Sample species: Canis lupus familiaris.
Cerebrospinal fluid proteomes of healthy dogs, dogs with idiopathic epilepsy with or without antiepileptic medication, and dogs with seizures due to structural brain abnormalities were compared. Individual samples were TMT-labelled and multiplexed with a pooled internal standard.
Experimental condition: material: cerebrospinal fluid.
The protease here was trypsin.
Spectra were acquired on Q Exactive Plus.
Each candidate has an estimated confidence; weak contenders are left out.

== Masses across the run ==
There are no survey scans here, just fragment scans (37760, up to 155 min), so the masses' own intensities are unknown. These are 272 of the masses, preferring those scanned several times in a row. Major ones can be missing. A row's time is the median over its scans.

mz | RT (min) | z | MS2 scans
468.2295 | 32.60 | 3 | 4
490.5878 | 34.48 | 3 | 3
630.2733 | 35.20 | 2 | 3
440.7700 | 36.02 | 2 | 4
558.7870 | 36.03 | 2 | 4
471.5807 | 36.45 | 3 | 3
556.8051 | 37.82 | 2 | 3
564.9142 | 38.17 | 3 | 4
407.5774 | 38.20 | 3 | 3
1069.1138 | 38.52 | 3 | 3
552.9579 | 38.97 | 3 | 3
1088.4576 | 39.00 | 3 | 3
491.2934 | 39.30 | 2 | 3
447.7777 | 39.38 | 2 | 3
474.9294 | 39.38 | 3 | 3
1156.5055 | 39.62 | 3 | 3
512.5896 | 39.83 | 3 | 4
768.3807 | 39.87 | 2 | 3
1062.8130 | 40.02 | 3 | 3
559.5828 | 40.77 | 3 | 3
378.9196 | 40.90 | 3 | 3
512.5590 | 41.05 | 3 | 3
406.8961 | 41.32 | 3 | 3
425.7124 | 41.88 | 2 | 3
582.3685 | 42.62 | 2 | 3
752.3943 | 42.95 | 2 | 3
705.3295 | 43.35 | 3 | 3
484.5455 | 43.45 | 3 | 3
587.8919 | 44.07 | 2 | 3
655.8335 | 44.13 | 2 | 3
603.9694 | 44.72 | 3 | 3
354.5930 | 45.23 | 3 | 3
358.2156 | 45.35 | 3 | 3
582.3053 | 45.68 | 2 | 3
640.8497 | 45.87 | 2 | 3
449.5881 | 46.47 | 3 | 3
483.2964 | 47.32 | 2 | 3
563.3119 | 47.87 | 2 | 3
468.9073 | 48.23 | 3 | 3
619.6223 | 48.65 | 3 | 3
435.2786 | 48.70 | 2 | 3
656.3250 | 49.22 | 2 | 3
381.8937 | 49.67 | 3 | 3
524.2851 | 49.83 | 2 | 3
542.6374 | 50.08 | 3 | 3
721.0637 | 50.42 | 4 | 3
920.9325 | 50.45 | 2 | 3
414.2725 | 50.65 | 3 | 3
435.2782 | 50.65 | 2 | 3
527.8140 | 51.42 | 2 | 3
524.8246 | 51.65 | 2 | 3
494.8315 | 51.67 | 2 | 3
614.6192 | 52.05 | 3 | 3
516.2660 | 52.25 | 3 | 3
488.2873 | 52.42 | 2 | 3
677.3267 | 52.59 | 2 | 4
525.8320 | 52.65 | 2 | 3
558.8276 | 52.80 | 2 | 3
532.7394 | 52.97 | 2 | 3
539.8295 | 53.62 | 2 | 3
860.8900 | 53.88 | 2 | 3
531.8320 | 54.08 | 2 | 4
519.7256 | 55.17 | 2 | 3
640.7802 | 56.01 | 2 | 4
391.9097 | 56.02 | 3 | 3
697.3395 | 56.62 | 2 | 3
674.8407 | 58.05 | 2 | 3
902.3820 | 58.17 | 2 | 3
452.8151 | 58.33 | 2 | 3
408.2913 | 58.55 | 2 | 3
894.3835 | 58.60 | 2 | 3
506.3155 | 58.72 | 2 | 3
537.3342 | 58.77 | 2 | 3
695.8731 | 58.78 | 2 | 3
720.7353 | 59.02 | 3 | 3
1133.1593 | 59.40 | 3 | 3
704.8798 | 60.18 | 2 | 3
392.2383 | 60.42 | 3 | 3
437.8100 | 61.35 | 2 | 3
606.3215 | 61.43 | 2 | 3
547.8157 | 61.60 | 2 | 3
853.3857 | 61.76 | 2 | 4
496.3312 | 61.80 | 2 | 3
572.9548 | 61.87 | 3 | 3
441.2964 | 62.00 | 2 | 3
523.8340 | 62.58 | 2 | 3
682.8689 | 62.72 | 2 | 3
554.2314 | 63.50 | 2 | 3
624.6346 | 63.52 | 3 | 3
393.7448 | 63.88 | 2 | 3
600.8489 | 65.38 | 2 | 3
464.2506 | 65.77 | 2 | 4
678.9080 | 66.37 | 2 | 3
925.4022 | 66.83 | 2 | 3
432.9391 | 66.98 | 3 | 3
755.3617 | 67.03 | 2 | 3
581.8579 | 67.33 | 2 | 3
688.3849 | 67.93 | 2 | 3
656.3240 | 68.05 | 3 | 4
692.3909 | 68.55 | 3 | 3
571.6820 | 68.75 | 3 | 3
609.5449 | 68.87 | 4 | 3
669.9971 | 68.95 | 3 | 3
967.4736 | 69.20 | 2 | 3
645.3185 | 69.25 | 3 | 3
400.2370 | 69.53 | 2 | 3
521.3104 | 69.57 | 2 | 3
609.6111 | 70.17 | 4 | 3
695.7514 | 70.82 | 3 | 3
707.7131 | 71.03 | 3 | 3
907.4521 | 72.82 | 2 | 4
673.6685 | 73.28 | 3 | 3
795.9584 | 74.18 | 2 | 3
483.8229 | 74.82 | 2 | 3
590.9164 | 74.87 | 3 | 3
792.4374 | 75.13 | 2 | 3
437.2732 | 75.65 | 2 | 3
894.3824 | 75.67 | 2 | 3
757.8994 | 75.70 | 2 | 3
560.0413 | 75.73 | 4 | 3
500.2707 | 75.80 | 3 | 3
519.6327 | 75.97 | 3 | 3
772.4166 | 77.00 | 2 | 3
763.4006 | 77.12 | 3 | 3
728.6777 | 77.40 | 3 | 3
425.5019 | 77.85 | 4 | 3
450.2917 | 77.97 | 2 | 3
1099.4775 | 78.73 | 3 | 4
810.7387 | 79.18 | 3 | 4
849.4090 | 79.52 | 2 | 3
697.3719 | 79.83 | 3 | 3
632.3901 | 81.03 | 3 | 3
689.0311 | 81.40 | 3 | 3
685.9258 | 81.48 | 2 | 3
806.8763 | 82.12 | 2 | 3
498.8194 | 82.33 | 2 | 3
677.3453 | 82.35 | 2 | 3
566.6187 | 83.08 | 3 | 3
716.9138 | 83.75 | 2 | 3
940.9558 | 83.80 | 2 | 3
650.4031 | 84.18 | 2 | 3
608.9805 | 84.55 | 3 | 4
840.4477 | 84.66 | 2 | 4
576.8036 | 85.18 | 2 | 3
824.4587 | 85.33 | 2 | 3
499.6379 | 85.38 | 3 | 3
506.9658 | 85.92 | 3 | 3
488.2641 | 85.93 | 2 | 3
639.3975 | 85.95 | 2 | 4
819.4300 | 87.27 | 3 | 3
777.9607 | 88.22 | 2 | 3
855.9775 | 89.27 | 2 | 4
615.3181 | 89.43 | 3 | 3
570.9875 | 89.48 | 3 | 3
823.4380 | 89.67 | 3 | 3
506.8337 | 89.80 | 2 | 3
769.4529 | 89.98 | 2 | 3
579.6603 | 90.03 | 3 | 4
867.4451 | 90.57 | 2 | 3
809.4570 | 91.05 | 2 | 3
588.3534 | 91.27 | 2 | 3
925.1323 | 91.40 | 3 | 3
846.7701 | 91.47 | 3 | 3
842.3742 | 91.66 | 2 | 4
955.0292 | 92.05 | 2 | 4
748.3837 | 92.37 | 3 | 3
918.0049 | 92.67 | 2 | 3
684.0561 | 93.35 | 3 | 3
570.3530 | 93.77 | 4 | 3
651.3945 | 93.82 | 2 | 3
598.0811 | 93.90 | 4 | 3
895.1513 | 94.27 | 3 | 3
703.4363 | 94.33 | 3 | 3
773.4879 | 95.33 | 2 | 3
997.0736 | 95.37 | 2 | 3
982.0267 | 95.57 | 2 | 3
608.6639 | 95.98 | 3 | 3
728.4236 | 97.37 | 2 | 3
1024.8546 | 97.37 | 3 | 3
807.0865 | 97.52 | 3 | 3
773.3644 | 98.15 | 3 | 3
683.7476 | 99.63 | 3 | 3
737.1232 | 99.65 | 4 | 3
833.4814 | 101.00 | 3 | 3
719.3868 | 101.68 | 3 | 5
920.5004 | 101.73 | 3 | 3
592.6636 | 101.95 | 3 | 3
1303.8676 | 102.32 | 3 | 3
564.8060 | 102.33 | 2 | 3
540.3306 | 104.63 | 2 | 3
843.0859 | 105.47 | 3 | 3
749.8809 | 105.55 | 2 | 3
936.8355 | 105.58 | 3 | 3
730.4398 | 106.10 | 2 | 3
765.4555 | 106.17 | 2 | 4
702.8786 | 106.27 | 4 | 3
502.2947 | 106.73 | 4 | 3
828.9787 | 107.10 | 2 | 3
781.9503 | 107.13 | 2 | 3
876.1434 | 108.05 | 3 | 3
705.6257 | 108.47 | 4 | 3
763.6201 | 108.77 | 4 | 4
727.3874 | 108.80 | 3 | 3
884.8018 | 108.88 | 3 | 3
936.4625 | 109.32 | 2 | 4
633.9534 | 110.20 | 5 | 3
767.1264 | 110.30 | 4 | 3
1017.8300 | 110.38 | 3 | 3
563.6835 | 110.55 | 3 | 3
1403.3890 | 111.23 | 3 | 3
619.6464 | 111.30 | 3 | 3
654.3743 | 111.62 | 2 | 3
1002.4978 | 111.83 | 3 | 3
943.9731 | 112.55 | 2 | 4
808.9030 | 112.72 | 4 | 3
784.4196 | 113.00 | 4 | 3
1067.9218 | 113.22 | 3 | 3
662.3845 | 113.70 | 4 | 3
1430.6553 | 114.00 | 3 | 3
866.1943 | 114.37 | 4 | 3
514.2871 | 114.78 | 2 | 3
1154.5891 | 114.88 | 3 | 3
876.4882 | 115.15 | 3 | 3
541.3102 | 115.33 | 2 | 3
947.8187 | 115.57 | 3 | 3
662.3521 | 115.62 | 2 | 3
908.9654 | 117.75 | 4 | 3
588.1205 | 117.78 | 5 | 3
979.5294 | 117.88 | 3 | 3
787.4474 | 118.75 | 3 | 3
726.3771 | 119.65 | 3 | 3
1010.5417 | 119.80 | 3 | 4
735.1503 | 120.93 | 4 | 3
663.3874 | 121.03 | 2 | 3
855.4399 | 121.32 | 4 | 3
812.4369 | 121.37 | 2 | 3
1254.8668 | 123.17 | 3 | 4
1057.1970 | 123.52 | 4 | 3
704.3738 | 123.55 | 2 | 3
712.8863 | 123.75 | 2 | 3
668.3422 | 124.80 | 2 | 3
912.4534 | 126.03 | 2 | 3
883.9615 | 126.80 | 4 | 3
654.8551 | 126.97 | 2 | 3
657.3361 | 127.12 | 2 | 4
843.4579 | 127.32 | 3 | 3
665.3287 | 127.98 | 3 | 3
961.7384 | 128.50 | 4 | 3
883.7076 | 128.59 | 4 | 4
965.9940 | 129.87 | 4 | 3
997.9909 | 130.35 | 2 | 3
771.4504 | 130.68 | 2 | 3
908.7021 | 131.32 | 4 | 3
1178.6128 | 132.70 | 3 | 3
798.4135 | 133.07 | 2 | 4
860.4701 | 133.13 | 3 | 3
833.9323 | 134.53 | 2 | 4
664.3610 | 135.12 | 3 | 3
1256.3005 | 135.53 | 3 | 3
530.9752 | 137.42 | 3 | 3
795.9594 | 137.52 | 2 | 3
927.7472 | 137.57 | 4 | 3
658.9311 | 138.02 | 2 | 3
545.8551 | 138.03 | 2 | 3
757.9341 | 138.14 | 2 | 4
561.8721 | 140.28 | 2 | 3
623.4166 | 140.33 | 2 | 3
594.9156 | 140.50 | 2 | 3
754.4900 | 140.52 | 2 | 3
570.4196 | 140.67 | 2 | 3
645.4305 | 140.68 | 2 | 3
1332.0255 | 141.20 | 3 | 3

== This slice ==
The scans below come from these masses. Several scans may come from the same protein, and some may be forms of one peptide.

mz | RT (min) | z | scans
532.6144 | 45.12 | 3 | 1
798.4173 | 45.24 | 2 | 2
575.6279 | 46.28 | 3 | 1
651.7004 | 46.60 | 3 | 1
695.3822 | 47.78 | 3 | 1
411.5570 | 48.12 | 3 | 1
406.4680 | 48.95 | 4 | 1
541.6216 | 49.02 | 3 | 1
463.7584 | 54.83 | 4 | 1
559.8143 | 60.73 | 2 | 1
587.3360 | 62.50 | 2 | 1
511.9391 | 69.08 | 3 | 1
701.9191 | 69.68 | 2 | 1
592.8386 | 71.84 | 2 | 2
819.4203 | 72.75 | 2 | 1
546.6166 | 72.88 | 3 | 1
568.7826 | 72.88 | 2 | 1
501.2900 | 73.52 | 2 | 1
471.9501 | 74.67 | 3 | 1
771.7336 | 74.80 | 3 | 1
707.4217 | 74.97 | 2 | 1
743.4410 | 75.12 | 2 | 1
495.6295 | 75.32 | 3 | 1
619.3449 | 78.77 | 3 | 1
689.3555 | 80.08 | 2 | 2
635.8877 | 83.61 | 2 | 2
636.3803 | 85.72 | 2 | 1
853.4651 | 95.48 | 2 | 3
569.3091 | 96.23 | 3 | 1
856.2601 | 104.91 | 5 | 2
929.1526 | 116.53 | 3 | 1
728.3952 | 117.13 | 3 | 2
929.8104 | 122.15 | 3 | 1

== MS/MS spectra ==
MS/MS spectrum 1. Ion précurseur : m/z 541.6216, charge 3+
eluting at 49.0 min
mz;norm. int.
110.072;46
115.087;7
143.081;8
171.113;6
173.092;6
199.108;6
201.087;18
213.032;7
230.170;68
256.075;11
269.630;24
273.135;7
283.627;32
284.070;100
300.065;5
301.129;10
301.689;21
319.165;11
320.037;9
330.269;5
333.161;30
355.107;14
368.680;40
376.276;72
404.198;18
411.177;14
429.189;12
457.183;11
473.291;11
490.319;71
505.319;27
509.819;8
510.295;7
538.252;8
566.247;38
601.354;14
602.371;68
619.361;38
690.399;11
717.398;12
Call: HYQHVAAVDPEK[TMT6plex] (confidence 99%)
Source protein: Amyloid beta precursor like protein 1 (APLP1, A0A8P0SC03)
Assigned peaks:
110.072 → imm H
115.087 → int(AA-CO)
143.081 → int(AA)
171.113 → int(VA)
230.170 → whole tag
273.135 → a2
283.627 → b4²⁺
301.129 → b2
301.689 → y3²⁺
333.161 → b5²⁺
368.680 → b6²⁺
376.276 → y1
404.198 → b7²⁺
411.177 → b3-H2O
429.189 → b3
505.319 → y2
538.252 → a4
566.247 → b4
602.371 → y3
717.398 → y4

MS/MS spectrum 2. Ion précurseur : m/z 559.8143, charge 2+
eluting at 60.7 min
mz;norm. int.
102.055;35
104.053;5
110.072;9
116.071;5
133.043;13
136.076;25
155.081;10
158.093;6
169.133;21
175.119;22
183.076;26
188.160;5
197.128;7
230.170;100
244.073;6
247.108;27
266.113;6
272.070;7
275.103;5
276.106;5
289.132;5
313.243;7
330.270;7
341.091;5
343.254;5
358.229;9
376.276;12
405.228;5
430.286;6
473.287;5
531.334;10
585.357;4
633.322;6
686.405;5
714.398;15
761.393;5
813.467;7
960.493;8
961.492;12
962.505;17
Call: [TMT6plex]-QINEVMR (confidence 99%)
Source protein: Amyloid beta precursor like protein 1 (APLP1, A0A8P0SC03)
Assigned peaks:
102.055 → imm E
104.053 → imm M
158.093 → y1-NH3
175.119 → y1
230.170 → whole tag
289.132 → y2-NH3
358.229 → b1
405.228 → y3
585.357 → b3
686.405 → a4
714.398 → b4
761.393 → y6
813.467 → b5

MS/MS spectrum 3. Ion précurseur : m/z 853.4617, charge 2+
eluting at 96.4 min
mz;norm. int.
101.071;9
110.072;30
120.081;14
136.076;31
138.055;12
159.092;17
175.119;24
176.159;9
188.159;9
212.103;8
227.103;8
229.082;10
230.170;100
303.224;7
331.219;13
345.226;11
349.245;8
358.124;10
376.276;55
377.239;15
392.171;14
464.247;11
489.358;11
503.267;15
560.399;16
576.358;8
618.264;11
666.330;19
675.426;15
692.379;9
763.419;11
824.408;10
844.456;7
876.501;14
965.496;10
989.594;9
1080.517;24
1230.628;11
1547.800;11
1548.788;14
Call: [TMT6plex]-FVSEALLVPEGC[Carbamidomethyl]R (confidence 99%)
Source protein: Amyloid beta precursor like protein 1 (APLP1, A0A8P0SC03)
Assigned peaks:
120.081 → imm F
175.119 → y1
230.170 → whole tag
349.245 → a1
377.239 → b1
392.171 → y3
618.264 → y5
692.379 → b4
763.419 → b5
844.456 → prec-H2O²⁺
876.501 → b6
989.594 → b7
1230.628 → y11

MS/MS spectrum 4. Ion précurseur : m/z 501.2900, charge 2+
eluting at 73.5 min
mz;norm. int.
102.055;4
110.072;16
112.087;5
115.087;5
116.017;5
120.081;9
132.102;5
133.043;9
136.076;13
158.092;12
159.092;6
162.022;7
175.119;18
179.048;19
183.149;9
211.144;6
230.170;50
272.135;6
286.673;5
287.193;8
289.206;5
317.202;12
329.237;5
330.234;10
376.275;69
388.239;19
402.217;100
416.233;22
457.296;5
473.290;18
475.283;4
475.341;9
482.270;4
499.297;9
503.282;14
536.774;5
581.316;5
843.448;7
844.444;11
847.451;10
Call: [TMT6plex]-SWPLGGR (confidence 95%)
Source protein: Amyloid beta precursor like protein 1 (APLP1, A0A8P0SC03)
Assigned peaks:
112.087 → imm R-NH3
158.092 → y1-NH3
159.092 → imm W
175.119 → y1
230.170 → whole tag
272.135 → y3-NH3
289.206 → a1
317.202 → b1
475.283 → a2
482.270 → y5-NH3
499.297 → y5
503.282 → b2

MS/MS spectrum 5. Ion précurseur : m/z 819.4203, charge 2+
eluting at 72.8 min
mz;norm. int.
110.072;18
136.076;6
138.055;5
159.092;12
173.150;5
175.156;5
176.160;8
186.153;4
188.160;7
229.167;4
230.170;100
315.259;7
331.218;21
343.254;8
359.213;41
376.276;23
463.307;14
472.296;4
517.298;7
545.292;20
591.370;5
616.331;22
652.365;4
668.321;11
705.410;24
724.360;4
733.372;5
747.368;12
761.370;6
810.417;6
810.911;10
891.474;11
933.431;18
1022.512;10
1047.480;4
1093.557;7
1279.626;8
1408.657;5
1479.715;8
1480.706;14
Call: [TMT6plex]-EWAMADNQSK[TMT6plex] (confidence 99%)
Source protein: Amyloid beta precursor like protein 1 (APLP1, A0A8P0SC03)
Assigned peaks:
159.092 → imm W
230.170 → whole tag
331.218 → a1
359.213 → b1
376.276 → y1
463.307 → y2
517.298 → a2
545.292 → b2
591.370 → y3
616.331 → b3
705.410 → y4
747.368 → b4
810.417 → prec-H2O²⁺
810.911 → prec-NH3²⁺
891.474 → y6
933.431 → b6
1022.512 → y7
1047.480 → b7
1093.557 → y8
1279.626 → y9

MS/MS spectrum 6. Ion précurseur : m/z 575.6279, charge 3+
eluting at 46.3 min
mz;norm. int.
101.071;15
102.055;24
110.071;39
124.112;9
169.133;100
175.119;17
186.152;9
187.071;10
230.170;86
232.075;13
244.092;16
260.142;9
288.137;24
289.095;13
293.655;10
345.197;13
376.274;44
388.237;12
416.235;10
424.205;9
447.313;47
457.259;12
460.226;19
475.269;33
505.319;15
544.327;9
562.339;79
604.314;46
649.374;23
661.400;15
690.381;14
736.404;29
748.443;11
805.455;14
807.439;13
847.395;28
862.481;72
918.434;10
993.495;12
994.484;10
Call: [TMT6plex]-GSTEQDAASSGK[TMT6plex]E (confidence 98%)
Source protein: Amyloid beta precursor like protein 1 (APLP1, A0A8P0SC03)
Assigned peaks:
101.071 → imm Q
102.055 → imm E
230.170 → whole tag
457.259 → b3-H2O
475.269 → b3
505.319 → y2
544.327 → y3-H2O
562.339 → y3
604.314 → b4
649.374 → y4
736.404 → y5
807.439 → y6
847.395 → b6
918.434 → b7
993.495 → y8

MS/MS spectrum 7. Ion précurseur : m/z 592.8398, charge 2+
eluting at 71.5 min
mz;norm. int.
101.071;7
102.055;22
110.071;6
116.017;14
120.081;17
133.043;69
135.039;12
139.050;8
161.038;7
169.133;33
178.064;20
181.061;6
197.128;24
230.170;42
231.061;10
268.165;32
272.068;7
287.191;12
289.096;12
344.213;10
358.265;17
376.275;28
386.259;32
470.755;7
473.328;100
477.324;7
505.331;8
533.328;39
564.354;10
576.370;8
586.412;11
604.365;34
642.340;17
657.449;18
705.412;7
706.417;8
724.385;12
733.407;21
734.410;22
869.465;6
Call: DDTPVALPK[TMT6plex] (confidence 99%)
Source protein: a variant or close relative of Amyloid beta precursor like protein 1 (APLP1, A0A8P0SC03)
Assigned peaks:
230.170 → whole tag
231.061 → b2
268.165 → int(PVA)
358.265 → y1-H2O
376.275 → y1
473.328 → y2
586.412 → y3
657.449 → y4

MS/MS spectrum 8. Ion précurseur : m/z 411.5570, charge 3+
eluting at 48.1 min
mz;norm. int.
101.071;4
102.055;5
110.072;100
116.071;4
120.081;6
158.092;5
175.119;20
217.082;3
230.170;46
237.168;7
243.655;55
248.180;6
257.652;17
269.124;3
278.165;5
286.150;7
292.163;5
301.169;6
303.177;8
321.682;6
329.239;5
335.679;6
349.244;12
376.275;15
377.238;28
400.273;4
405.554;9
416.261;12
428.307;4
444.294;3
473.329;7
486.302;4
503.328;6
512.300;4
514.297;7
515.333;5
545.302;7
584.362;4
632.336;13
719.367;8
Call: [TMT6plex]-FHSSEIQR (confidence 99%)
Source protein: Amyloid beta precursor like protein 1 (APLP1, A0A8P0SC03)
Assigned peaks:
101.071 → imm Q
102.055 → imm E
110.072 → imm H
120.081 → imm F
158.092 → y1-NH3
175.119 → y1
217.082 → int(SE)
230.170 → whole tag
257.652 → b2²⁺
286.150 → y2-NH3
292.163 → b3-H2O²⁺
301.169 → b3²⁺
303.177 → y2
335.679 → b4-H2O²⁺
349.244 → a1
377.238 → b1
405.554 → prec-H2O³⁺
416.261 → y3
486.302 → a2
514.297 → b2
545.302 → y4
632.336 → y5
719.367 → y6

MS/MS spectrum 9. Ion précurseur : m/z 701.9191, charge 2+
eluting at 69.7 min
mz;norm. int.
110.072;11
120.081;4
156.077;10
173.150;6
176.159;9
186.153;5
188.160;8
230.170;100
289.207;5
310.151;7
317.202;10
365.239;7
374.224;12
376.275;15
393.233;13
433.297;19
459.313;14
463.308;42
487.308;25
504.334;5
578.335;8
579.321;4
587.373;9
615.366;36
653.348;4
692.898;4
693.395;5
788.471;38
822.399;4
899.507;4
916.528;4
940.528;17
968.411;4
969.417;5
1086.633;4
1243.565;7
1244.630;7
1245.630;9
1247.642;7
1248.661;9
Call: [TMT6plex]-SGLQPLDSK[TMT6plex] (confidence 99%)
Source protein: Amyloid beta precursor like protein 1 (APLP1, A0A8P0SC03)
Assigned peaks:
230.170 → whole tag
289.207 → a1
317.202 → b1
374.224 → b2
376.275 → y1
459.313 → a3
463.308 → y2
487.308 → b3
578.335 → y3
587.373 → a4
615.366 → b4
788.471 → y5
899.507 → y6-NH3
916.528 → y6
940.528 → b7
1086.633 → y8

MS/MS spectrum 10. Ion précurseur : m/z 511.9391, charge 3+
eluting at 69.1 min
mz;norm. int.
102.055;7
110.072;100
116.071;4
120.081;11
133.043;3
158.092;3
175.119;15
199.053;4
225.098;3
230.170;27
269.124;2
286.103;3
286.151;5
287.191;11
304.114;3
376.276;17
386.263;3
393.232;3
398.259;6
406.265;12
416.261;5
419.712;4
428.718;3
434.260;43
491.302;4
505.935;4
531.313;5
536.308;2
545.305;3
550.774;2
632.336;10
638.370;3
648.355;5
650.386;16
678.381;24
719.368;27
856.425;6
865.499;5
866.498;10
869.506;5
Against scan 8, this peptide measures about 301.15 Da heavier. Shared peaks include that scan's y1, y3, y4, y5 and y6. Moved by the same mass: scan 8's b1 to 678.381 (b4 here).
Call: [TMT6plex]-GFPFHSSEIQR (confidence 99%)
Source protein: Amyloid beta precursor like protein 1 (APLP1, A0A8P0SC03)
Assigned peaks:
102.055 → imm E
110.072 → imm H
120.081 → imm F
158.092 → y1-NH3
175.119 → y1
225.098 → int(HS)
230.170 → whole tag
286.103 → int(SSE-H2O)
286.151 → y2-NH3
287.191 → b1
304.114 → int(SSE)
406.265 → a2
416.261 → y3
419.712 → y7-H2O²⁺
428.718 → y7²⁺
434.260 → b2
505.935 → prec-H2O³⁺
531.313 → b3
545.305 → y4
550.774 → y9²⁺
632.336 → y5
650.386 → a4
678.381 → b4
719.368 → y6
856.425 → y7

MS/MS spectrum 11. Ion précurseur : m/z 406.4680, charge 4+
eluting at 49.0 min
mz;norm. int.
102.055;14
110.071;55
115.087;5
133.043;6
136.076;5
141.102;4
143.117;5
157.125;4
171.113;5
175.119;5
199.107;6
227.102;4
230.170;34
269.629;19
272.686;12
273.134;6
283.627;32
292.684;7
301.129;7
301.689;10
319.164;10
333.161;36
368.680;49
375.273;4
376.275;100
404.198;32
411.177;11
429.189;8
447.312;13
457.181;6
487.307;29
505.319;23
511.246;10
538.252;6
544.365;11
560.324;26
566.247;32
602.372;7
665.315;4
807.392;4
Same neutral mass as scan 1, in a different charge state and at about the same time. Shared peaks include that scan's b4²⁺, b5²⁺, b6²⁺, b7²⁺, y1, y2, y3 and y3²⁺.
Call: HYQHVAAVDPEK[TMT6plex] (confidence 99%)
Source protein: Amyloid beta precursor like protein 1 (APLP1, A0A8P0SC03)
Assigned peaks:
102.055 → imm E
110.071 → imm H
136.076 → imm Y
143.117 → int(VA-CO)
171.113 → int(VA)
199.107 → int(PE-CO)
227.102 → int(PE)
230.170 → whole tag
273.134 → a2
283.627 → b4²⁺
292.684 → y3-H2O²⁺
301.129 → b2
301.689 → y3²⁺
333.161 → b5²⁺
368.680 → b6²⁺
376.275 → y1
404.198 → b7²⁺
411.177 → b3-H2O
429.189 → b3
487.307 → y2-H2O
505.319 → y2
511.246 → b9²⁺
538.252 → a4
566.247 → b4
602.372 → y3
665.315 → b5
807.392 → b7

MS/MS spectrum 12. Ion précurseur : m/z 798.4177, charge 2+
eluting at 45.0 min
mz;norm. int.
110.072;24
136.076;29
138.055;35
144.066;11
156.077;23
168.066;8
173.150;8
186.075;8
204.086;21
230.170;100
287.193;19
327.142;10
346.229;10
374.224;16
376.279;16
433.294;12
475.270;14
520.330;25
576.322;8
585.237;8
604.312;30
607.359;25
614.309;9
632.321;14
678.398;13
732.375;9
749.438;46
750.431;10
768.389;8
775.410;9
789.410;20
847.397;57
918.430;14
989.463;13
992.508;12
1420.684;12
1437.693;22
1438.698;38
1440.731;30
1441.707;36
Compared with scan 6, this peptide measures about 129.04 Da lighter. Shared peaks include that scan's b3, b4, b6 and b7. Moved by the same mass: that scan's y2 to 376.279 (y1 here), y3 to 433.294 (y2 here), y4 to 520.330 (y3 here), y5 to 607.359 (y4 here), y6 to 678.398 (y5 here).
Call: [TMT6plex]-GSTEQDAASSGK[TMT6plex] (confidence 99%)
Source protein: Amyloid beta precursor like protein 1 (APLP1, A0A8P0SC03)
Assigned peaks:
230.170 → whole tag
287.193 → b1
346.229 → a2
374.224 → b2
376.279 → y1
433.294 → y2
475.270 → b3
520.330 → y3
604.312 → b4
607.359 → y4
678.398 → y5
732.375 → b5
749.438 → y6
789.410 → prec-H2O²⁺
847.397 → b6
918.430 → b7
989.463 → b8
992.508 → y8

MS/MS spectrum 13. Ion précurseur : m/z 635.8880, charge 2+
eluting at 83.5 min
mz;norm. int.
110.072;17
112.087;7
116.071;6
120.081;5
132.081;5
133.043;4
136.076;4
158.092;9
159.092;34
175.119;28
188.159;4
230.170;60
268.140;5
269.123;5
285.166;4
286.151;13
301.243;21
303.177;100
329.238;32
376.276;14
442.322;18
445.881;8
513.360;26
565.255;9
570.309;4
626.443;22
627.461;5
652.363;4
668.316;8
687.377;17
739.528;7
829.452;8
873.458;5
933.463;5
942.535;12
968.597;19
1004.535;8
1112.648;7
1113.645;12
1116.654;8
Call: [TMT6plex]-VIALINDQR (confidence 99%)
Source protein: Amyloid beta precursor like protein 1 (APLP1, A0A8P0SC03)
Assigned peaks:
112.087 → imm R-NH3
158.092 → y1-NH3
175.119 → y1
230.170 → whole tag
285.166 → y2-H2O
286.151 → y2-NH3
301.243 → a1
303.177 → y2
329.238 → b1
442.322 → b2
513.360 → b3
626.443 → b4
739.528 → b5
829.452 → y7
942.535 → y8
968.597 → b7

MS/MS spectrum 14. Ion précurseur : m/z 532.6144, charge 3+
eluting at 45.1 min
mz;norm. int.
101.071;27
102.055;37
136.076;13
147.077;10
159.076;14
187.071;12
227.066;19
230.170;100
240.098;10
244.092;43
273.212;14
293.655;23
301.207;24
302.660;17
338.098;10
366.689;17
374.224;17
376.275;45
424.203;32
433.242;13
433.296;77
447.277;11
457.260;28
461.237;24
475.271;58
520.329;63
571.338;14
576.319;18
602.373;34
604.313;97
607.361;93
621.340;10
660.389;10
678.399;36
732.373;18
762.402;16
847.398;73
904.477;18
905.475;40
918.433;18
Same neutral mass as scan 12, in a different charge state and at about the same time. Recurring here: that scan's b5, b6, b7, y1, y2, y3, y4 and y5.
Call: [TMT6plex]-GSTEQDAASSGK[TMT6plex] (confidence 99%)
Source protein: Amyloid beta precursor like protein 1 (APLP1, A0A8P0SC03)
Assigned peaks:
101.071 → imm Q
102.055 → imm E
159.076 → int(AS)
187.071 → int(DA)
230.170 → whole tag
244.092 → int(QD)
374.224 → b2
376.275 → y1
433.296 → y2
447.277 → a3
457.260 → b3-H2O
475.271 → b3
520.329 → y3
576.319 → a4
604.313 → b4
607.361 → y4
660.389 → y5-H2O
678.399 → y5
732.373 → b5
847.398 → b6
918.433 → b7

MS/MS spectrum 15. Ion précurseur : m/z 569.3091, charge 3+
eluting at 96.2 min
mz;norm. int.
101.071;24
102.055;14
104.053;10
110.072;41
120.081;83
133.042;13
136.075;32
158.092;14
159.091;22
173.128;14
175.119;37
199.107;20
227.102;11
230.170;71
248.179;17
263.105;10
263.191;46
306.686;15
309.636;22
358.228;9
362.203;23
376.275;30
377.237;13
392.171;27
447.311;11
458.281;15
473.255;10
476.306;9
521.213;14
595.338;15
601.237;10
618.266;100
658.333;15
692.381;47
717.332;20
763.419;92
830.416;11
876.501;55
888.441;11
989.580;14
The same neutral mass as scan 3, in a different charge state and at about the same time. Recurring here: that scan's b1, b4, b5, b6, b7, y1, y3 and y5.
Call: [TMT6plex]-FVSEALLVPEGC[Carbamidomethyl]R (confidence 99%)
Source protein: Amyloid beta precursor like protein 1 (APLP1, A0A8P0SC03)
Assigned peaks:
102.055 → imm E
120.081 → imm F
133.042 → imm C(cam)
158.092 → y1-NH3
175.119 → y1
199.107 → int(PE-CO)
227.102 → int(PE)
230.170 → whole tag
309.636 → y5²⁺
377.237 → b1
392.171 → y3
476.306 → b2
521.213 → y4
601.237 → y5-NH3
618.266 → y5
692.381 → b4
717.332 → y6
763.419 → b5
830.416 → y7
876.501 → b6
989.580 → b7

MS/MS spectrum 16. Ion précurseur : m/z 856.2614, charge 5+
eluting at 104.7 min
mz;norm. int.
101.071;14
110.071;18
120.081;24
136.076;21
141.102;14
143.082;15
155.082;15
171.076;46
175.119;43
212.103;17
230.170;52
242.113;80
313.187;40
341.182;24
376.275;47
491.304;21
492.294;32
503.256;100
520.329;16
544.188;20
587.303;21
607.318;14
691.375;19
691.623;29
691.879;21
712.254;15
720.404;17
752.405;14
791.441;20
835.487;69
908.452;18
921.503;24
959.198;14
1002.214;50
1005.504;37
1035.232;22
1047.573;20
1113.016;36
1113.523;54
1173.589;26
Call: [TMT6plex]-LAQELRPQIQELLHSEHLGPNELEVPAPGGSSEDK[TMT6plex] as its M+1 isotope (confidence 55%)
Source protein: Amyloid beta precursor like protein 1 (APLP1, A0A8P0SC03), if the peptide is right
Assigned peaks:
101.071 → imm Q
110.071 → imm H
212.103 → int(PGG)
230.170 → whole tag
376.275 → y1
491.304 → y2
503.256 → y8²⁺
587.303 → y10²⁺
908.452 → y7
921.503 → b22³⁺
959.198 → b23³⁺
1002.214 → b24³⁺
1005.504 → y8
1035.232 → b25³⁺
1173.589 → y10

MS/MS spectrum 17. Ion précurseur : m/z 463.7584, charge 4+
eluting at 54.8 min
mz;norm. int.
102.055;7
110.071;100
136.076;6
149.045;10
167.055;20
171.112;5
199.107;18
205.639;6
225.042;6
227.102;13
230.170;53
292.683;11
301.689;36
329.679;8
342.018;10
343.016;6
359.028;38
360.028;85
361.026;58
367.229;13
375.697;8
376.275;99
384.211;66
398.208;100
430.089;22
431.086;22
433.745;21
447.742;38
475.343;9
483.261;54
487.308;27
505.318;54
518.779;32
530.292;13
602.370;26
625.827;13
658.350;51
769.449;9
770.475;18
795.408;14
Against scan 1, this peptide measures about 229.16 Da heavier. The peaks in common include scan 1's y1, y2, y3 and y3²⁺. Moved by the same mass, divided by the ion's charge: that scan's b2 to 530.292, b3 to 658.350, b4 to 795.408, b4²⁺ to 398.208, b5²⁺ to 447.742.
Call: [TMT6plex]-HYQHVAAVDPEK[TMT6plex] (confidence 99%)
Source protein: Amyloid beta precursor like protein 1 (APLP1, A0A8P0SC03)
Assigned peaks:
102.055 → imm E
110.071 → imm H
136.076 → imm Y
171.112 → int(VA)
199.107 → int(PE-CO)
227.102 → int(PE)
230.170 → whole tag
292.683 → y3-H2O²⁺
301.689 → y3²⁺
329.679 → b3²⁺
367.229 → b1
376.275 → y1
398.208 → b4²⁺
447.742 → b5²⁺
483.261 → b6²⁺
487.308 → y2-H2O
505.318 → y2
518.779 → b7²⁺
530.292 → b2
602.370 → y3
625.827 → b9²⁺
658.350 → b3
795.408 → b4

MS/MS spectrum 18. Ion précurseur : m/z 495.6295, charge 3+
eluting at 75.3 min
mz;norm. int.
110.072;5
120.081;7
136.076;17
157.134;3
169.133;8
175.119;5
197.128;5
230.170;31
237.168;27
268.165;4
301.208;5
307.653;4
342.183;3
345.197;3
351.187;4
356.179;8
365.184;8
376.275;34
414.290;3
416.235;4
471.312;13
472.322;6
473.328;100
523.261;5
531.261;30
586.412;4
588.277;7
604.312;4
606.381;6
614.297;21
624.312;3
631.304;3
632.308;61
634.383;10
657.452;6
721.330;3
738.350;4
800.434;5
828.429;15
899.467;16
Call: [TMT6plex]-DADTPVALPK[TMT6plex] (confidence 99%)
Source protein: Amyloid beta precursor like protein 1 (APLP1, A0A8P0SC03)
Assigned peaks:
169.133 → int(PV-CO)
197.128 → int(PV)
230.170 → whole tag
237.168 → y2²⁺
268.165 → int(PVA)
345.197 → b1
376.275 → y1
416.235 → b2
473.328 → y2
531.261 → b3
586.412 → y3
604.312 → a4
614.297 → b4-H2O
632.308 → b4
657.452 → y4
800.434 → a6
828.429 → b6
899.467 → b7

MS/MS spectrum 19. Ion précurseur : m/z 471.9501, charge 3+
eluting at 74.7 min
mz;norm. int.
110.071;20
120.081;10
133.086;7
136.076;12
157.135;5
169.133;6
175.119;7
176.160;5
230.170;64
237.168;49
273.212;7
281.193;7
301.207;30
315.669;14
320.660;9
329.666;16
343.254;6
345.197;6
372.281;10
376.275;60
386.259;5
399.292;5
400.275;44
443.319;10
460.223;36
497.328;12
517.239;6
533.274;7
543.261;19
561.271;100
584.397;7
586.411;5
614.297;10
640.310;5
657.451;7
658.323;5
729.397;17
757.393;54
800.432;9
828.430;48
Compared with scan 7, the neutral mass is about 229.16 Da heavier. Shared peaks include scan 7's y1, y3 and y4. Moved by the same mass: that scan's b2 to 460.223.
Call: [TMT6plex]-DDTPVALPK[TMT6plex] (confidence 99%)
Source protein: a variant or close relative of Amyloid beta precursor like protein 1 (APLP1, A0A8P0SC03)
Assigned peaks:
230.170 → whole tag
237.168 → y2²⁺
345.197 → b1
376.275 → y1
460.223 → b2
533.274 → a3
543.261 → b3-H2O
561.271 → b3
586.411 → y3
640.310 → b4-H2O
657.451 → y4
658.323 → b4
729.397 → a5
757.393 → b5
800.432 → a6
828.430 → b6

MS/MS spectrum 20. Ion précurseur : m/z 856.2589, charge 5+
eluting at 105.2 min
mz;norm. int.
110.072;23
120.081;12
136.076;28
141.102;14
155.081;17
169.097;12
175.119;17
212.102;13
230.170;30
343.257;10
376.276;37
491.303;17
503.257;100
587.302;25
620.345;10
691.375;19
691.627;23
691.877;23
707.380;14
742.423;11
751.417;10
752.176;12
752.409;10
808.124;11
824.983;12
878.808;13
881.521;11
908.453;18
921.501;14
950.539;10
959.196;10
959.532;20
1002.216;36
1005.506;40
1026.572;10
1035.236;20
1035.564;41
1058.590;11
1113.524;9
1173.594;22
Call: [TMT6plex]-LAQELRPQIQELLHSEHLGPNELEVPAPGGSSEDK[TMT6plex] as its M+1 isotope (confidence 85%)
Source protein: Amyloid beta precursor like protein 1 (APLP1, A0A8P0SC03)
Assigned peaks:
110.072 → imm H
141.102 → int(PA-CO)
155.081 → int(GP)
169.097 → int(PA)
212.102 → int(PN)
230.170 → whole tag
343.257 → b1
376.276 → y1
491.303 → y2
503.257 → y8²⁺
587.302 → y10²⁺
620.345 → y3
707.380 → y4
751.417 → b17³⁺
808.124 → b19³⁺
824.983 → b12²⁺
881.521 → b13²⁺
908.453 → y7
921.501 → b22³⁺
959.196 → b23³⁺
959.532 → b23³⁺ isotope
1002.216 → b24³⁺
1005.506 → y8
1035.236 → b25³⁺
1035.564 → b25³⁺ isotope
1173.594 → y10

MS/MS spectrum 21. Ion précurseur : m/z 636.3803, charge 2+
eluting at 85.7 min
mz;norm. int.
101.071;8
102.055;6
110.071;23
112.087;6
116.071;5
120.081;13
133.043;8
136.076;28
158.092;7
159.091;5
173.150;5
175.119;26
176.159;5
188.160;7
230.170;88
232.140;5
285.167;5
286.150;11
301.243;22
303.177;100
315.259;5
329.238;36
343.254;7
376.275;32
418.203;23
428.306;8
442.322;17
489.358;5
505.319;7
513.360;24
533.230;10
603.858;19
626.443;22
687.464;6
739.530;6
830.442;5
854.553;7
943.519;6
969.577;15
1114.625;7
Compared with scan 13, this peptide measures about 0.98 Da heavier. Shared peaks include that scan's b1, b2, b3, b4, b5, y1 and y2. Shifted by that mass: scan 13's b7 to 969.577, y7 to 830.442, y8 to 943.519.
Call: [TMT6plex]-VIALIN[Deamidated]DQR (confidence 99%)
Source protein: Amyloid beta precursor like protein 1 (APLP1, A0A8P0SC03)
Assigned peaks:
101.071 → imm Q
112.087 → imm R-NH3
158.092 → y1-NH3
175.119 → y1
230.170 → whole tag
285.167 → y2-H2O
286.150 → y2-NH3
301.243 → a1
303.177 → y2
329.238 → b1
418.203 → y3
442.322 → b2
513.360 → b3
533.230 → y4
626.443 → b4
739.530 → b5
830.442 → y7
854.553 → b6
943.519 → y8
969.577 → b7

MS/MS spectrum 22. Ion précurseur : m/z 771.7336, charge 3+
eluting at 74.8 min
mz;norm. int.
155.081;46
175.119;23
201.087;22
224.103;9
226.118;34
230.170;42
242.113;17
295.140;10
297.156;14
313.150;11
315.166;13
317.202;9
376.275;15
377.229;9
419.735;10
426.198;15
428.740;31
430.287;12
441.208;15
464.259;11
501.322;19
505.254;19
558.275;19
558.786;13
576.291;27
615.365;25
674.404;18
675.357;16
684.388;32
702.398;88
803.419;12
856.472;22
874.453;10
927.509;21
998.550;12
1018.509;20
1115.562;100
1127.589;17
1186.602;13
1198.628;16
Call: [TMT6plex]-SLAGGSPGAAEAPGSAQVAGLC[Carbamidomethyl]R (confidence 99%)
Source protein: Amyloid beta precursor like protein 1 (APLP1, A0A8P0SC03)
Assigned peaks:
155.081 → int(PG)
175.119 → y1
201.087 → int(AE)
224.103 → int(GSP-H2O)
226.118 → int(PGA)
230.170 → whole tag
242.113 → int(GSP)
297.156 → int(PGAA)
313.150 → int(SPGA)
317.202 → b1
426.198 → int(PGAAE)
430.287 → b2
441.208 → int(PGSAQ)
501.322 → b3
505.254 → y4
576.291 → y5
615.365 → b5
674.404 → a6
675.357 → y6
684.388 → b6-H2O
702.398 → b6
803.419 → y7
856.472 → b8
874.453 → y8
927.509 → b9
998.550 → b10
1018.509 → y10
1115.562 → y11
1127.589 → b11
1186.602 → y12
1198.628 → b12

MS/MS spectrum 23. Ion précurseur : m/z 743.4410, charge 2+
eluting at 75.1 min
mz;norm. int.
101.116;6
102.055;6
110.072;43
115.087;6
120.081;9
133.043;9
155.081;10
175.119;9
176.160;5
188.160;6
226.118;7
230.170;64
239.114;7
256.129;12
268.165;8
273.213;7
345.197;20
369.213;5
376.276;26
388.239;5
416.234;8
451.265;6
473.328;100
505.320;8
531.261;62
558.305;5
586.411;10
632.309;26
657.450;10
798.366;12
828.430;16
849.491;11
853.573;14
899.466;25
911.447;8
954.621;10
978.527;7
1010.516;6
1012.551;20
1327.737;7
Call: [TMT6plex]-DADTPVALPK[TMT6plex] as its M+1 isotope (confidence 99%)
Source protein: Amyloid beta precursor like protein 1 (APLP1, A0A8P0SC03)
Assigned peaks:
230.170 → whole tag
268.165 → int(PVA)
345.197 → b1
369.213 → int(TPVA)
376.276 → y1
388.239 → a2
416.234 → b2
473.328 → y2
531.261 → b3
586.411 → y3
632.309 → b4
657.450 → y4
828.430 → b6
853.573 → y6
899.466 → b7
954.621 → y7
1012.551 → b8

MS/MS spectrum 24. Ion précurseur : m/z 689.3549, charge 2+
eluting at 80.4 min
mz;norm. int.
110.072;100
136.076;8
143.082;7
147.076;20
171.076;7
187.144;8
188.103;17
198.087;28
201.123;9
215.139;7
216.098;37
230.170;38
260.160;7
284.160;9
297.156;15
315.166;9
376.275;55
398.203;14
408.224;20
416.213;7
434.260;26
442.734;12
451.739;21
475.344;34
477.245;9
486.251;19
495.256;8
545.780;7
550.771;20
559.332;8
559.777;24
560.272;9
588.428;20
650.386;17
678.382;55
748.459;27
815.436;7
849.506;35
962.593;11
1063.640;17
Against scan 10, this peptide measures about 156.10 Da lighter. The peaks in common include scan 10's b2 and b4. Shifted by that mass: that scan's y3 to 260.160 (y2 here).
Call: [TMT6plex]-GFPFHSSEIQ (confidence 99%)
Source protein: Amyloid beta precursor like protein 1 (APLP1, A0A8P0SC03)
Assigned peaks:
110.072 → imm H
147.076 → y1
230.170 → whole tag
260.160 → y2
408.224 → b5²⁺
434.260 → b2
442.734 → b6-H2O²⁺
451.739 → b6²⁺
486.251 → b7-H2O²⁺
495.256 → b7²⁺
550.771 → b8-H2O²⁺
559.777 → b8²⁺
650.386 → a4
678.382 → b4
815.436 → b5

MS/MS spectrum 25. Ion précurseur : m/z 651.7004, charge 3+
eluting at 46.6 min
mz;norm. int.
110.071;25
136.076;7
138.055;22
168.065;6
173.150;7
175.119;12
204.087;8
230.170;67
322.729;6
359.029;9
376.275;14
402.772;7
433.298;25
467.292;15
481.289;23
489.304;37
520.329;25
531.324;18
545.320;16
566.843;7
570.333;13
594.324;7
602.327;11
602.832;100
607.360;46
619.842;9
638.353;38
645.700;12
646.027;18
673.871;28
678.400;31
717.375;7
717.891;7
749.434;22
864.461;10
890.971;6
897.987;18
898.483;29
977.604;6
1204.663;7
Compared with scan 14, the neutral mass is about 357.26 Da heavier. Recurring here: that scan's y1, y2, y3, y4 and y5. Shifted by that mass: that scan's b6 to 1204.663 (b7 here).
Call: [TMT6plex]-K[TMT6plex]GSTEQDAASSGK[TMT6plex] (confidence 99%)
Source protein: Amyloid beta precursor like protein 1 (APLP1, A0A8P0SC03)
Assigned peaks:
230.170 → whole tag
322.729 → b2²⁺
376.275 → y1
433.298 → y2
481.289 → b5²⁺
520.329 → y3
545.320 → b6²⁺
594.324 → b7-NH3²⁺
602.832 → b7²⁺
607.360 → y4
638.353 → b8²⁺
645.700 → prec-H2O³⁺
646.027 → prec-NH3³⁺
673.871 → b9²⁺
678.400 → y5
717.375 → b10²⁺
749.434 → y6
864.461 → y7
1204.663 → b7

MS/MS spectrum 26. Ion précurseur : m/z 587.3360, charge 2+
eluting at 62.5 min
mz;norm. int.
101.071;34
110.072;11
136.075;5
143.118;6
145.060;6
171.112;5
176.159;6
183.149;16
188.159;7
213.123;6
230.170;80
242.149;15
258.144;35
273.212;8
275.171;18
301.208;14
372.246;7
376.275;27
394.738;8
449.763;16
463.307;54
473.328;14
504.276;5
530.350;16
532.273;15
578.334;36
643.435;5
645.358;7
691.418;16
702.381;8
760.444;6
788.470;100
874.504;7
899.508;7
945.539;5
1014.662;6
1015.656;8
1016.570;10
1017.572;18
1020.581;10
Relative to scan 9, the neutral mass is about 229.17 Da lighter. Shared peaks include that scan's y1, y2, y3 and y5. Moved by the same mass: that scan's b2 to 145.060, b3 to 258.144.
Call: SGLQPLDSK[TMT6plex] (confidence 99%)
Source protein: Amyloid beta precursor like protein 1 (APLP1, A0A8P0SC03)
Assigned peaks:
101.071 → imm Q
143.118 → int(GL-CO)
145.060 → b2
171.112 → int(GL)
230.170 → whole tag
242.149 → int(LQ)
258.144 → b3
376.275 → y1
394.738 → y5²⁺
449.763 → y6-H2O²⁺
463.307 → y2
578.334 → y3
691.418 → y4
788.470 → y5
899.508 → y6-NH3

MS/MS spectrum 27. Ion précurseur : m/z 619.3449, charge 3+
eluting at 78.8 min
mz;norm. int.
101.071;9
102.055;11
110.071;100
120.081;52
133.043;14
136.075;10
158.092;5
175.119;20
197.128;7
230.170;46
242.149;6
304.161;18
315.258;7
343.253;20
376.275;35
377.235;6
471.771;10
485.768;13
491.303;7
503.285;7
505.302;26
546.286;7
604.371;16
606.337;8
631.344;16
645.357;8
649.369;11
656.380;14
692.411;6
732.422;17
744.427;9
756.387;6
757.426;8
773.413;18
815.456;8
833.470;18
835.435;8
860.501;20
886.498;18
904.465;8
Call: [TMT6plex]-FQVQTHLQVIEER (confidence 99%)
Source protein: Amyloid beta precursor like protein 1 (APLP1, A0A8P0SC03)
Assigned peaks:
101.071 → imm Q
102.055 → imm E
110.071 → imm H
120.081 → imm F
158.092 → y1-NH3
175.119 → y1
230.170 → whole tag
242.149 → int(LQ)
304.161 → y2
377.235 → b1
485.768 → b6²⁺
546.286 → y4
606.337 → b8²⁺
645.357 → y5
732.422 → b4
756.387 → y6-NH3
773.413 → y6
815.456 → b5-H2O
833.470 → b5
886.498 → y7

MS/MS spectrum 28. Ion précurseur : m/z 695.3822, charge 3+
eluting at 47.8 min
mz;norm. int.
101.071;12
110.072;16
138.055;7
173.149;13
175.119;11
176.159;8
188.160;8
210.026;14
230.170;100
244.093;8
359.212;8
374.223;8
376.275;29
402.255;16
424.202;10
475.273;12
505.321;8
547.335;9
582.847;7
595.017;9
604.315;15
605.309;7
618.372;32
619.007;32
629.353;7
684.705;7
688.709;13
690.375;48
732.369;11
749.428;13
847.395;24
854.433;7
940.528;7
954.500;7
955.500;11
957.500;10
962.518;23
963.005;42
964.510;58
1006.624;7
Call: [TMT6plex]-GSTEQDAASSGK[TMT6plex]EK[TMT6plex] as its M+2 isotope (confidence 99%)
Source protein: Amyloid beta precursor like protein 1 (APLP1, A0A8P0SC03)
Assigned peaks:
101.071 → imm Q
230.170 → whole tag
374.223 → b2
376.275 → y1
475.273 → b3
505.321 → y2
547.335 → y6²⁺
582.847 → y7²⁺
604.315 → b4
618.372 → y8²⁺
688.709 → prec-H2O³⁺
732.369 → b5
847.395 → b6
1006.624 → y5

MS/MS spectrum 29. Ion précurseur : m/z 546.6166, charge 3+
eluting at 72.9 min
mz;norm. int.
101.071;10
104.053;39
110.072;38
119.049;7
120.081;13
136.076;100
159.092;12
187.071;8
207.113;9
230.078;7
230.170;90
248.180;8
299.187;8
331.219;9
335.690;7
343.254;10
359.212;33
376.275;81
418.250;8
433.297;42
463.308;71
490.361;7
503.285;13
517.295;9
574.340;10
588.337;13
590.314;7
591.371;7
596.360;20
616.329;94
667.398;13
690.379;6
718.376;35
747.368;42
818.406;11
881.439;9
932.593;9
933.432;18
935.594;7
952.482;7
The same neutral mass as scan 5, in a different charge state and at about the same time. Recurring here: scan 5's b1, b3, b4, b6, y1, y2 and y3.
Call: [TMT6plex]-EWAMADNQSK[TMT6plex] (confidence 99%)
Source protein: Amyloid beta precursor like protein 1 (APLP1, A0A8P0SC03)
Assigned peaks:
101.071 → imm Q
104.053 → imm M
159.092 → imm W
187.071 → int(AD)
230.078 → int(DN)
230.170 → whole tag
331.219 → a1
359.212 → b1
376.275 → y1
463.308 → y2
517.295 → a2
574.340 → y3-NH3
588.337 → a3
591.371 → y3
616.329 → b3
747.368 → b4
818.406 → b5
933.432 → b6

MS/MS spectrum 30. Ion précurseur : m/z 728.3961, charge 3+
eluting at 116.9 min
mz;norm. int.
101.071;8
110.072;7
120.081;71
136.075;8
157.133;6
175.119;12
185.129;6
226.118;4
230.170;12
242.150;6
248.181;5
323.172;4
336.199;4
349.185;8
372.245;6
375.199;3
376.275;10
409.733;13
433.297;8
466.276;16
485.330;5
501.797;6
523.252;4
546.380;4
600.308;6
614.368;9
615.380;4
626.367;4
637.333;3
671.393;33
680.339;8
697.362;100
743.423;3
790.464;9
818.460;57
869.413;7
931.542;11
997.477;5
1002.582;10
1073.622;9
Call: [TMT6plex]-AALEGFLAALQGDPPQAER (confidence 99%)
Source protein: Amyloid beta precursor like protein 1 (APLP1, A0A8P0SC03)
Assigned peaks:
101.071 → imm Q
120.081 → imm F
157.133 → int(AL-CO)
175.119 → y1
185.129 → int(AL)
226.118 → int(PQ)
230.170 → whole tag
242.150 → int(LQ)
323.172 → int(PPQ)
349.185 → y6²⁺
372.245 → b2
375.199 → y3
485.330 → b3
523.252 → int(PPQAE)
600.308 → y5
614.368 → b4
671.393 → b5
680.339 → y6-NH3
697.362 → y6
790.464 → a6
818.460 → b6
869.413 → y8
931.542 → b7
997.477 → y9
1002.582 → b8
1073.622 → b9

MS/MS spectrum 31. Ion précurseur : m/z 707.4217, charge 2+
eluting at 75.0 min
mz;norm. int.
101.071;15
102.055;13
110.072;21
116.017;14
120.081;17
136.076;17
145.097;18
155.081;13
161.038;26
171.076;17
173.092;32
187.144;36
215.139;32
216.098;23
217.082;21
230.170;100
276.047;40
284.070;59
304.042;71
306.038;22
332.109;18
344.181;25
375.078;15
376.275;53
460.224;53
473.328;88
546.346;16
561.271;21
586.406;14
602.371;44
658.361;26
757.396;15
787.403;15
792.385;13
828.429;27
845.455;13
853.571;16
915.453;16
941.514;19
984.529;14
The same neutral mass as scan 19, in a different charge state and at about the same time. Shared peaks include scan 19's b2, b3, b5, b6 and y1.
Call: [TMT6plex]-DDTPVALPK[TMT6plex] (confidence 99%)
Source protein: a variant or close relative of Amyloid beta precursor like protein 1 (APLP1, A0A8P0SC03)
Assigned peaks:
230.170 → whole tag
376.275 → y1
460.224 → b2
473.328 → y2
561.271 → b3
757.396 → b5
828.429 → b6
853.571 → y6
941.514 → b7

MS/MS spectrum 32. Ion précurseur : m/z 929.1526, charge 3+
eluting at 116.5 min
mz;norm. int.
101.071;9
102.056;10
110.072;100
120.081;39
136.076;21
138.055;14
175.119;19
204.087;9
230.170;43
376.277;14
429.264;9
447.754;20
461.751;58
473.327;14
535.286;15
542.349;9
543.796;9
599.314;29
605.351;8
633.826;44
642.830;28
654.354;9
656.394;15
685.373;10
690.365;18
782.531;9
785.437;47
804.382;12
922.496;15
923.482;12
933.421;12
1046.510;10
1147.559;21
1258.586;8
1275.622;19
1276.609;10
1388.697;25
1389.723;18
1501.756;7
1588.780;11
Call: [TMT6plex]-QALNEHFQSILQTLEEQVSGER (confidence 99%)
Source protein: Amyloid beta precursor like protein 1 (APLP1, A0A8P0SC03)
Assigned peaks:
101.071 → imm Q
102.056 → imm E
110.072 → imm H
120.081 → imm F
175.119 → y1
230.170 → whole tag
429.264 → b2
461.751 → b6²⁺
535.286 → b7²⁺
542.349 → b3
599.314 → b8²⁺
633.826 → b9-H2O²⁺
642.830 → b9²⁺
656.394 → b4
690.365 → b10-H2O²⁺
785.437 → b5
804.382 → y7
922.496 → b6
923.482 → prec-NH3³⁺
933.421 → y8
1046.510 → y9
1147.559 → y10
1258.586 → y11-NH3
1275.622 → y11
1388.697 → y12

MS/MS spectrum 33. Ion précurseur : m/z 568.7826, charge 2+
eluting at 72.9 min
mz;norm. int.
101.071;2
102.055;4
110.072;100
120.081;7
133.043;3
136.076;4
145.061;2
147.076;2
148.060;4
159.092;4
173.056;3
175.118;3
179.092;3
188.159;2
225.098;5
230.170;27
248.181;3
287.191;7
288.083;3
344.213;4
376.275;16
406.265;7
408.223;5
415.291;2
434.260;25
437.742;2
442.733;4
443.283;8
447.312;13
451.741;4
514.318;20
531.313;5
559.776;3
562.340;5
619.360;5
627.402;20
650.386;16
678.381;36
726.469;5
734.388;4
Against scan 24, the neutral mass is about 241.14 Da lighter. The peaks in common include scan 24's b2, b4, b5²⁺ and b6²⁺.
Call: [TMT6plex]-GFPFHSSE (confidence 99%)
Source protein: Amyloid beta precursor like protein 1 (APLP1, A0A8P0SC03)
Assigned peaks:
102.055 → imm E
110.072 → imm H
120.081 → imm F
148.060 → y1
225.098 → int(HS)
230.170 → whole tag
287.191 → b1
406.265 → a2
408.223 → b5²⁺
434.260 → b2
442.733 → b6-H2O²⁺
451.741 → b6²⁺
531.313 → b3
559.776 → prec-H2O²⁺
650.386 → a4
678.381 → b4

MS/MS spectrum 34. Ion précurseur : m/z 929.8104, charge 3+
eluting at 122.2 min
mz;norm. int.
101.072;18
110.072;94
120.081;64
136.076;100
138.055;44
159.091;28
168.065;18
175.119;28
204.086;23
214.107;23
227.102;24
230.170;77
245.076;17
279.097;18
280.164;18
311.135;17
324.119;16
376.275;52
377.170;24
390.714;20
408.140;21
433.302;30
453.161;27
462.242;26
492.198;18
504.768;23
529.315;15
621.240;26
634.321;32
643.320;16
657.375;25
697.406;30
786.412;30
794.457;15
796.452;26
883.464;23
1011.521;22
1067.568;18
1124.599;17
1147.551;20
Call: [TMT6plex]-QALN[Deamidated]EHFQSILQTLEEQVSGER as its M+1 isotope (confidence 45%)
Source protein: Amyloid beta precursor like protein 1 (APLP1, A0A8P0SC03), if the peptide is right
Assigned peaks:
101.072 → imm Q
110.072 → imm H
120.081 → imm F
175.119 → y1
230.170 → whole tag
462.242 → b6²⁺
634.321 → b9-H2O²⁺
643.320 → b9²⁺
657.375 → b4
786.412 → b5
1147.551 → y10

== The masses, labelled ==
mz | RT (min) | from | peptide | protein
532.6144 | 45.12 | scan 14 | [TMT6plex]-GSTEQDAASSGK[TMT6plex] | APLP1
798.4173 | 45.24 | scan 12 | [TMT6plex]-GSTEQDAASSGK[TMT6plex] | APLP1
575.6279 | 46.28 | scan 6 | [TMT6plex]-GSTEQDAASSGK[TMT6plex]E | APLP1
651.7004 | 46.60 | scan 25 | [TMT6plex]-K[TMT6plex]GSTEQDAASSGK[TMT6plex] | APLP1
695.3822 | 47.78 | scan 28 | [TMT6plex]-GSTEQDAASSGK[TMT6plex]EK[TMT6plex] as its M+2 isotope | APLP1
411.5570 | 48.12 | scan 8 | [TMT6plex]-FHSSEIQR | APLP1
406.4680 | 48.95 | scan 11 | HYQHVAAVDPEK[TMT6plex] | APLP1
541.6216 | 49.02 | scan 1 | HYQHVAAVDPEK[TMT6plex] | APLP1
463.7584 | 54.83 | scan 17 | [TMT6plex]-HYQHVAAVDPEK[TMT6plex] | APLP1
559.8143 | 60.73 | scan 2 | [TMT6plex]-QINEVMR | APLP1
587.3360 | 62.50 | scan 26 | SGLQPLDSK[TMT6plex] | APLP1
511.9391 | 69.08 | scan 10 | [TMT6plex]-GFPFHSSEIQR | APLP1
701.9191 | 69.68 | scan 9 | [TMT6plex]-SGLQPLDSK[TMT6plex] | APLP1
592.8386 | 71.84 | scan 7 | DDTPVALPK[TMT6plex] | a variant or close relative of APLP1
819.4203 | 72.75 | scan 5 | [TMT6plex]-EWAMADNQSK[TMT6plex] | APLP1
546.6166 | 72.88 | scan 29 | [TMT6plex]-EWAMADNQSK[TMT6plex] | APLP1
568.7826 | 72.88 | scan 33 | [TMT6plex]-GFPFHSSE | APLP1
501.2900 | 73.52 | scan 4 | [TMT6plex]-SWPLGGR | APLP1
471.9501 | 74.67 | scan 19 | [TMT6plex]-DDTPVALPK[TMT6plex] | a variant or close relative of APLP1
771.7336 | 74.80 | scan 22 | [TMT6plex]-SLAGGSPGAAEAPGSAQVAGLC[Carbamidomethyl]R | APLP1
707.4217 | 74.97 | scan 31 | [TMT6plex]-DDTPVALPK[TMT6plex] | a variant or close relative of APLP1
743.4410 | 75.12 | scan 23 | [TMT6plex]-DADTPVALPK[TMT6plex] as its M+1 isotope | APLP1
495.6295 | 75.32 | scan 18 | [TMT6plex]-DADTPVALPK[TMT6plex] | APLP1
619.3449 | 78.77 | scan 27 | [TMT6plex]-FQVQTHLQVIEER | APLP1
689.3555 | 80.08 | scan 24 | [TMT6plex]-GFPFHSSEIQ | APLP1
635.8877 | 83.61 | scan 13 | [TMT6plex]-VIALINDQR | APLP1
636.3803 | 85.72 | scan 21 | [TMT6plex]-VIALIN[Deamidated]DQR | APLP1
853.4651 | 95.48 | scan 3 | [TMT6plex]-FVSEALLVPEGC[Carbamidomethyl]R | APLP1
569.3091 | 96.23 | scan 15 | [TMT6plex]-FVSEALLVPEGC[Carbamidomethyl]R | APLP1
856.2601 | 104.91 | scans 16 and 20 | [TMT6plex]-LAQELRPQIQELLHSEHLGPNELEVPAPGGSSEDK[TMT6plex] as its M+1 isotope | APLP1
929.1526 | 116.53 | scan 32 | [TMT6plex]-QALNEHFQSILQTLEEQVSGER | APLP1
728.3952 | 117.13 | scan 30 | [TMT6plex]-AALEGFLAALQGDPPQAER | APLP1
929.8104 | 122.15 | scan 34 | [TMT6plex]-QALN[Deamidated]EHFQSILQTLEEQVSGER as its M+1 isotope (only a guess) | APLP1, if the peptide is right

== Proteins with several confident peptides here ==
- Scans 1, 2, 3, 4, 5, 6, 7, 8, 9, 10, 11, 12, 13, 14, 15, 17, 18, 19, 20, 21, 22, 23, 24, 25, 26, 27, 28, 29, 30, 31, 32 and 33: 22 peptides of Amyloid beta precursor like protein 1 (APLP1, A0A8P0SC03) or of its close relatives. Scans 16 and 34 may belong here too.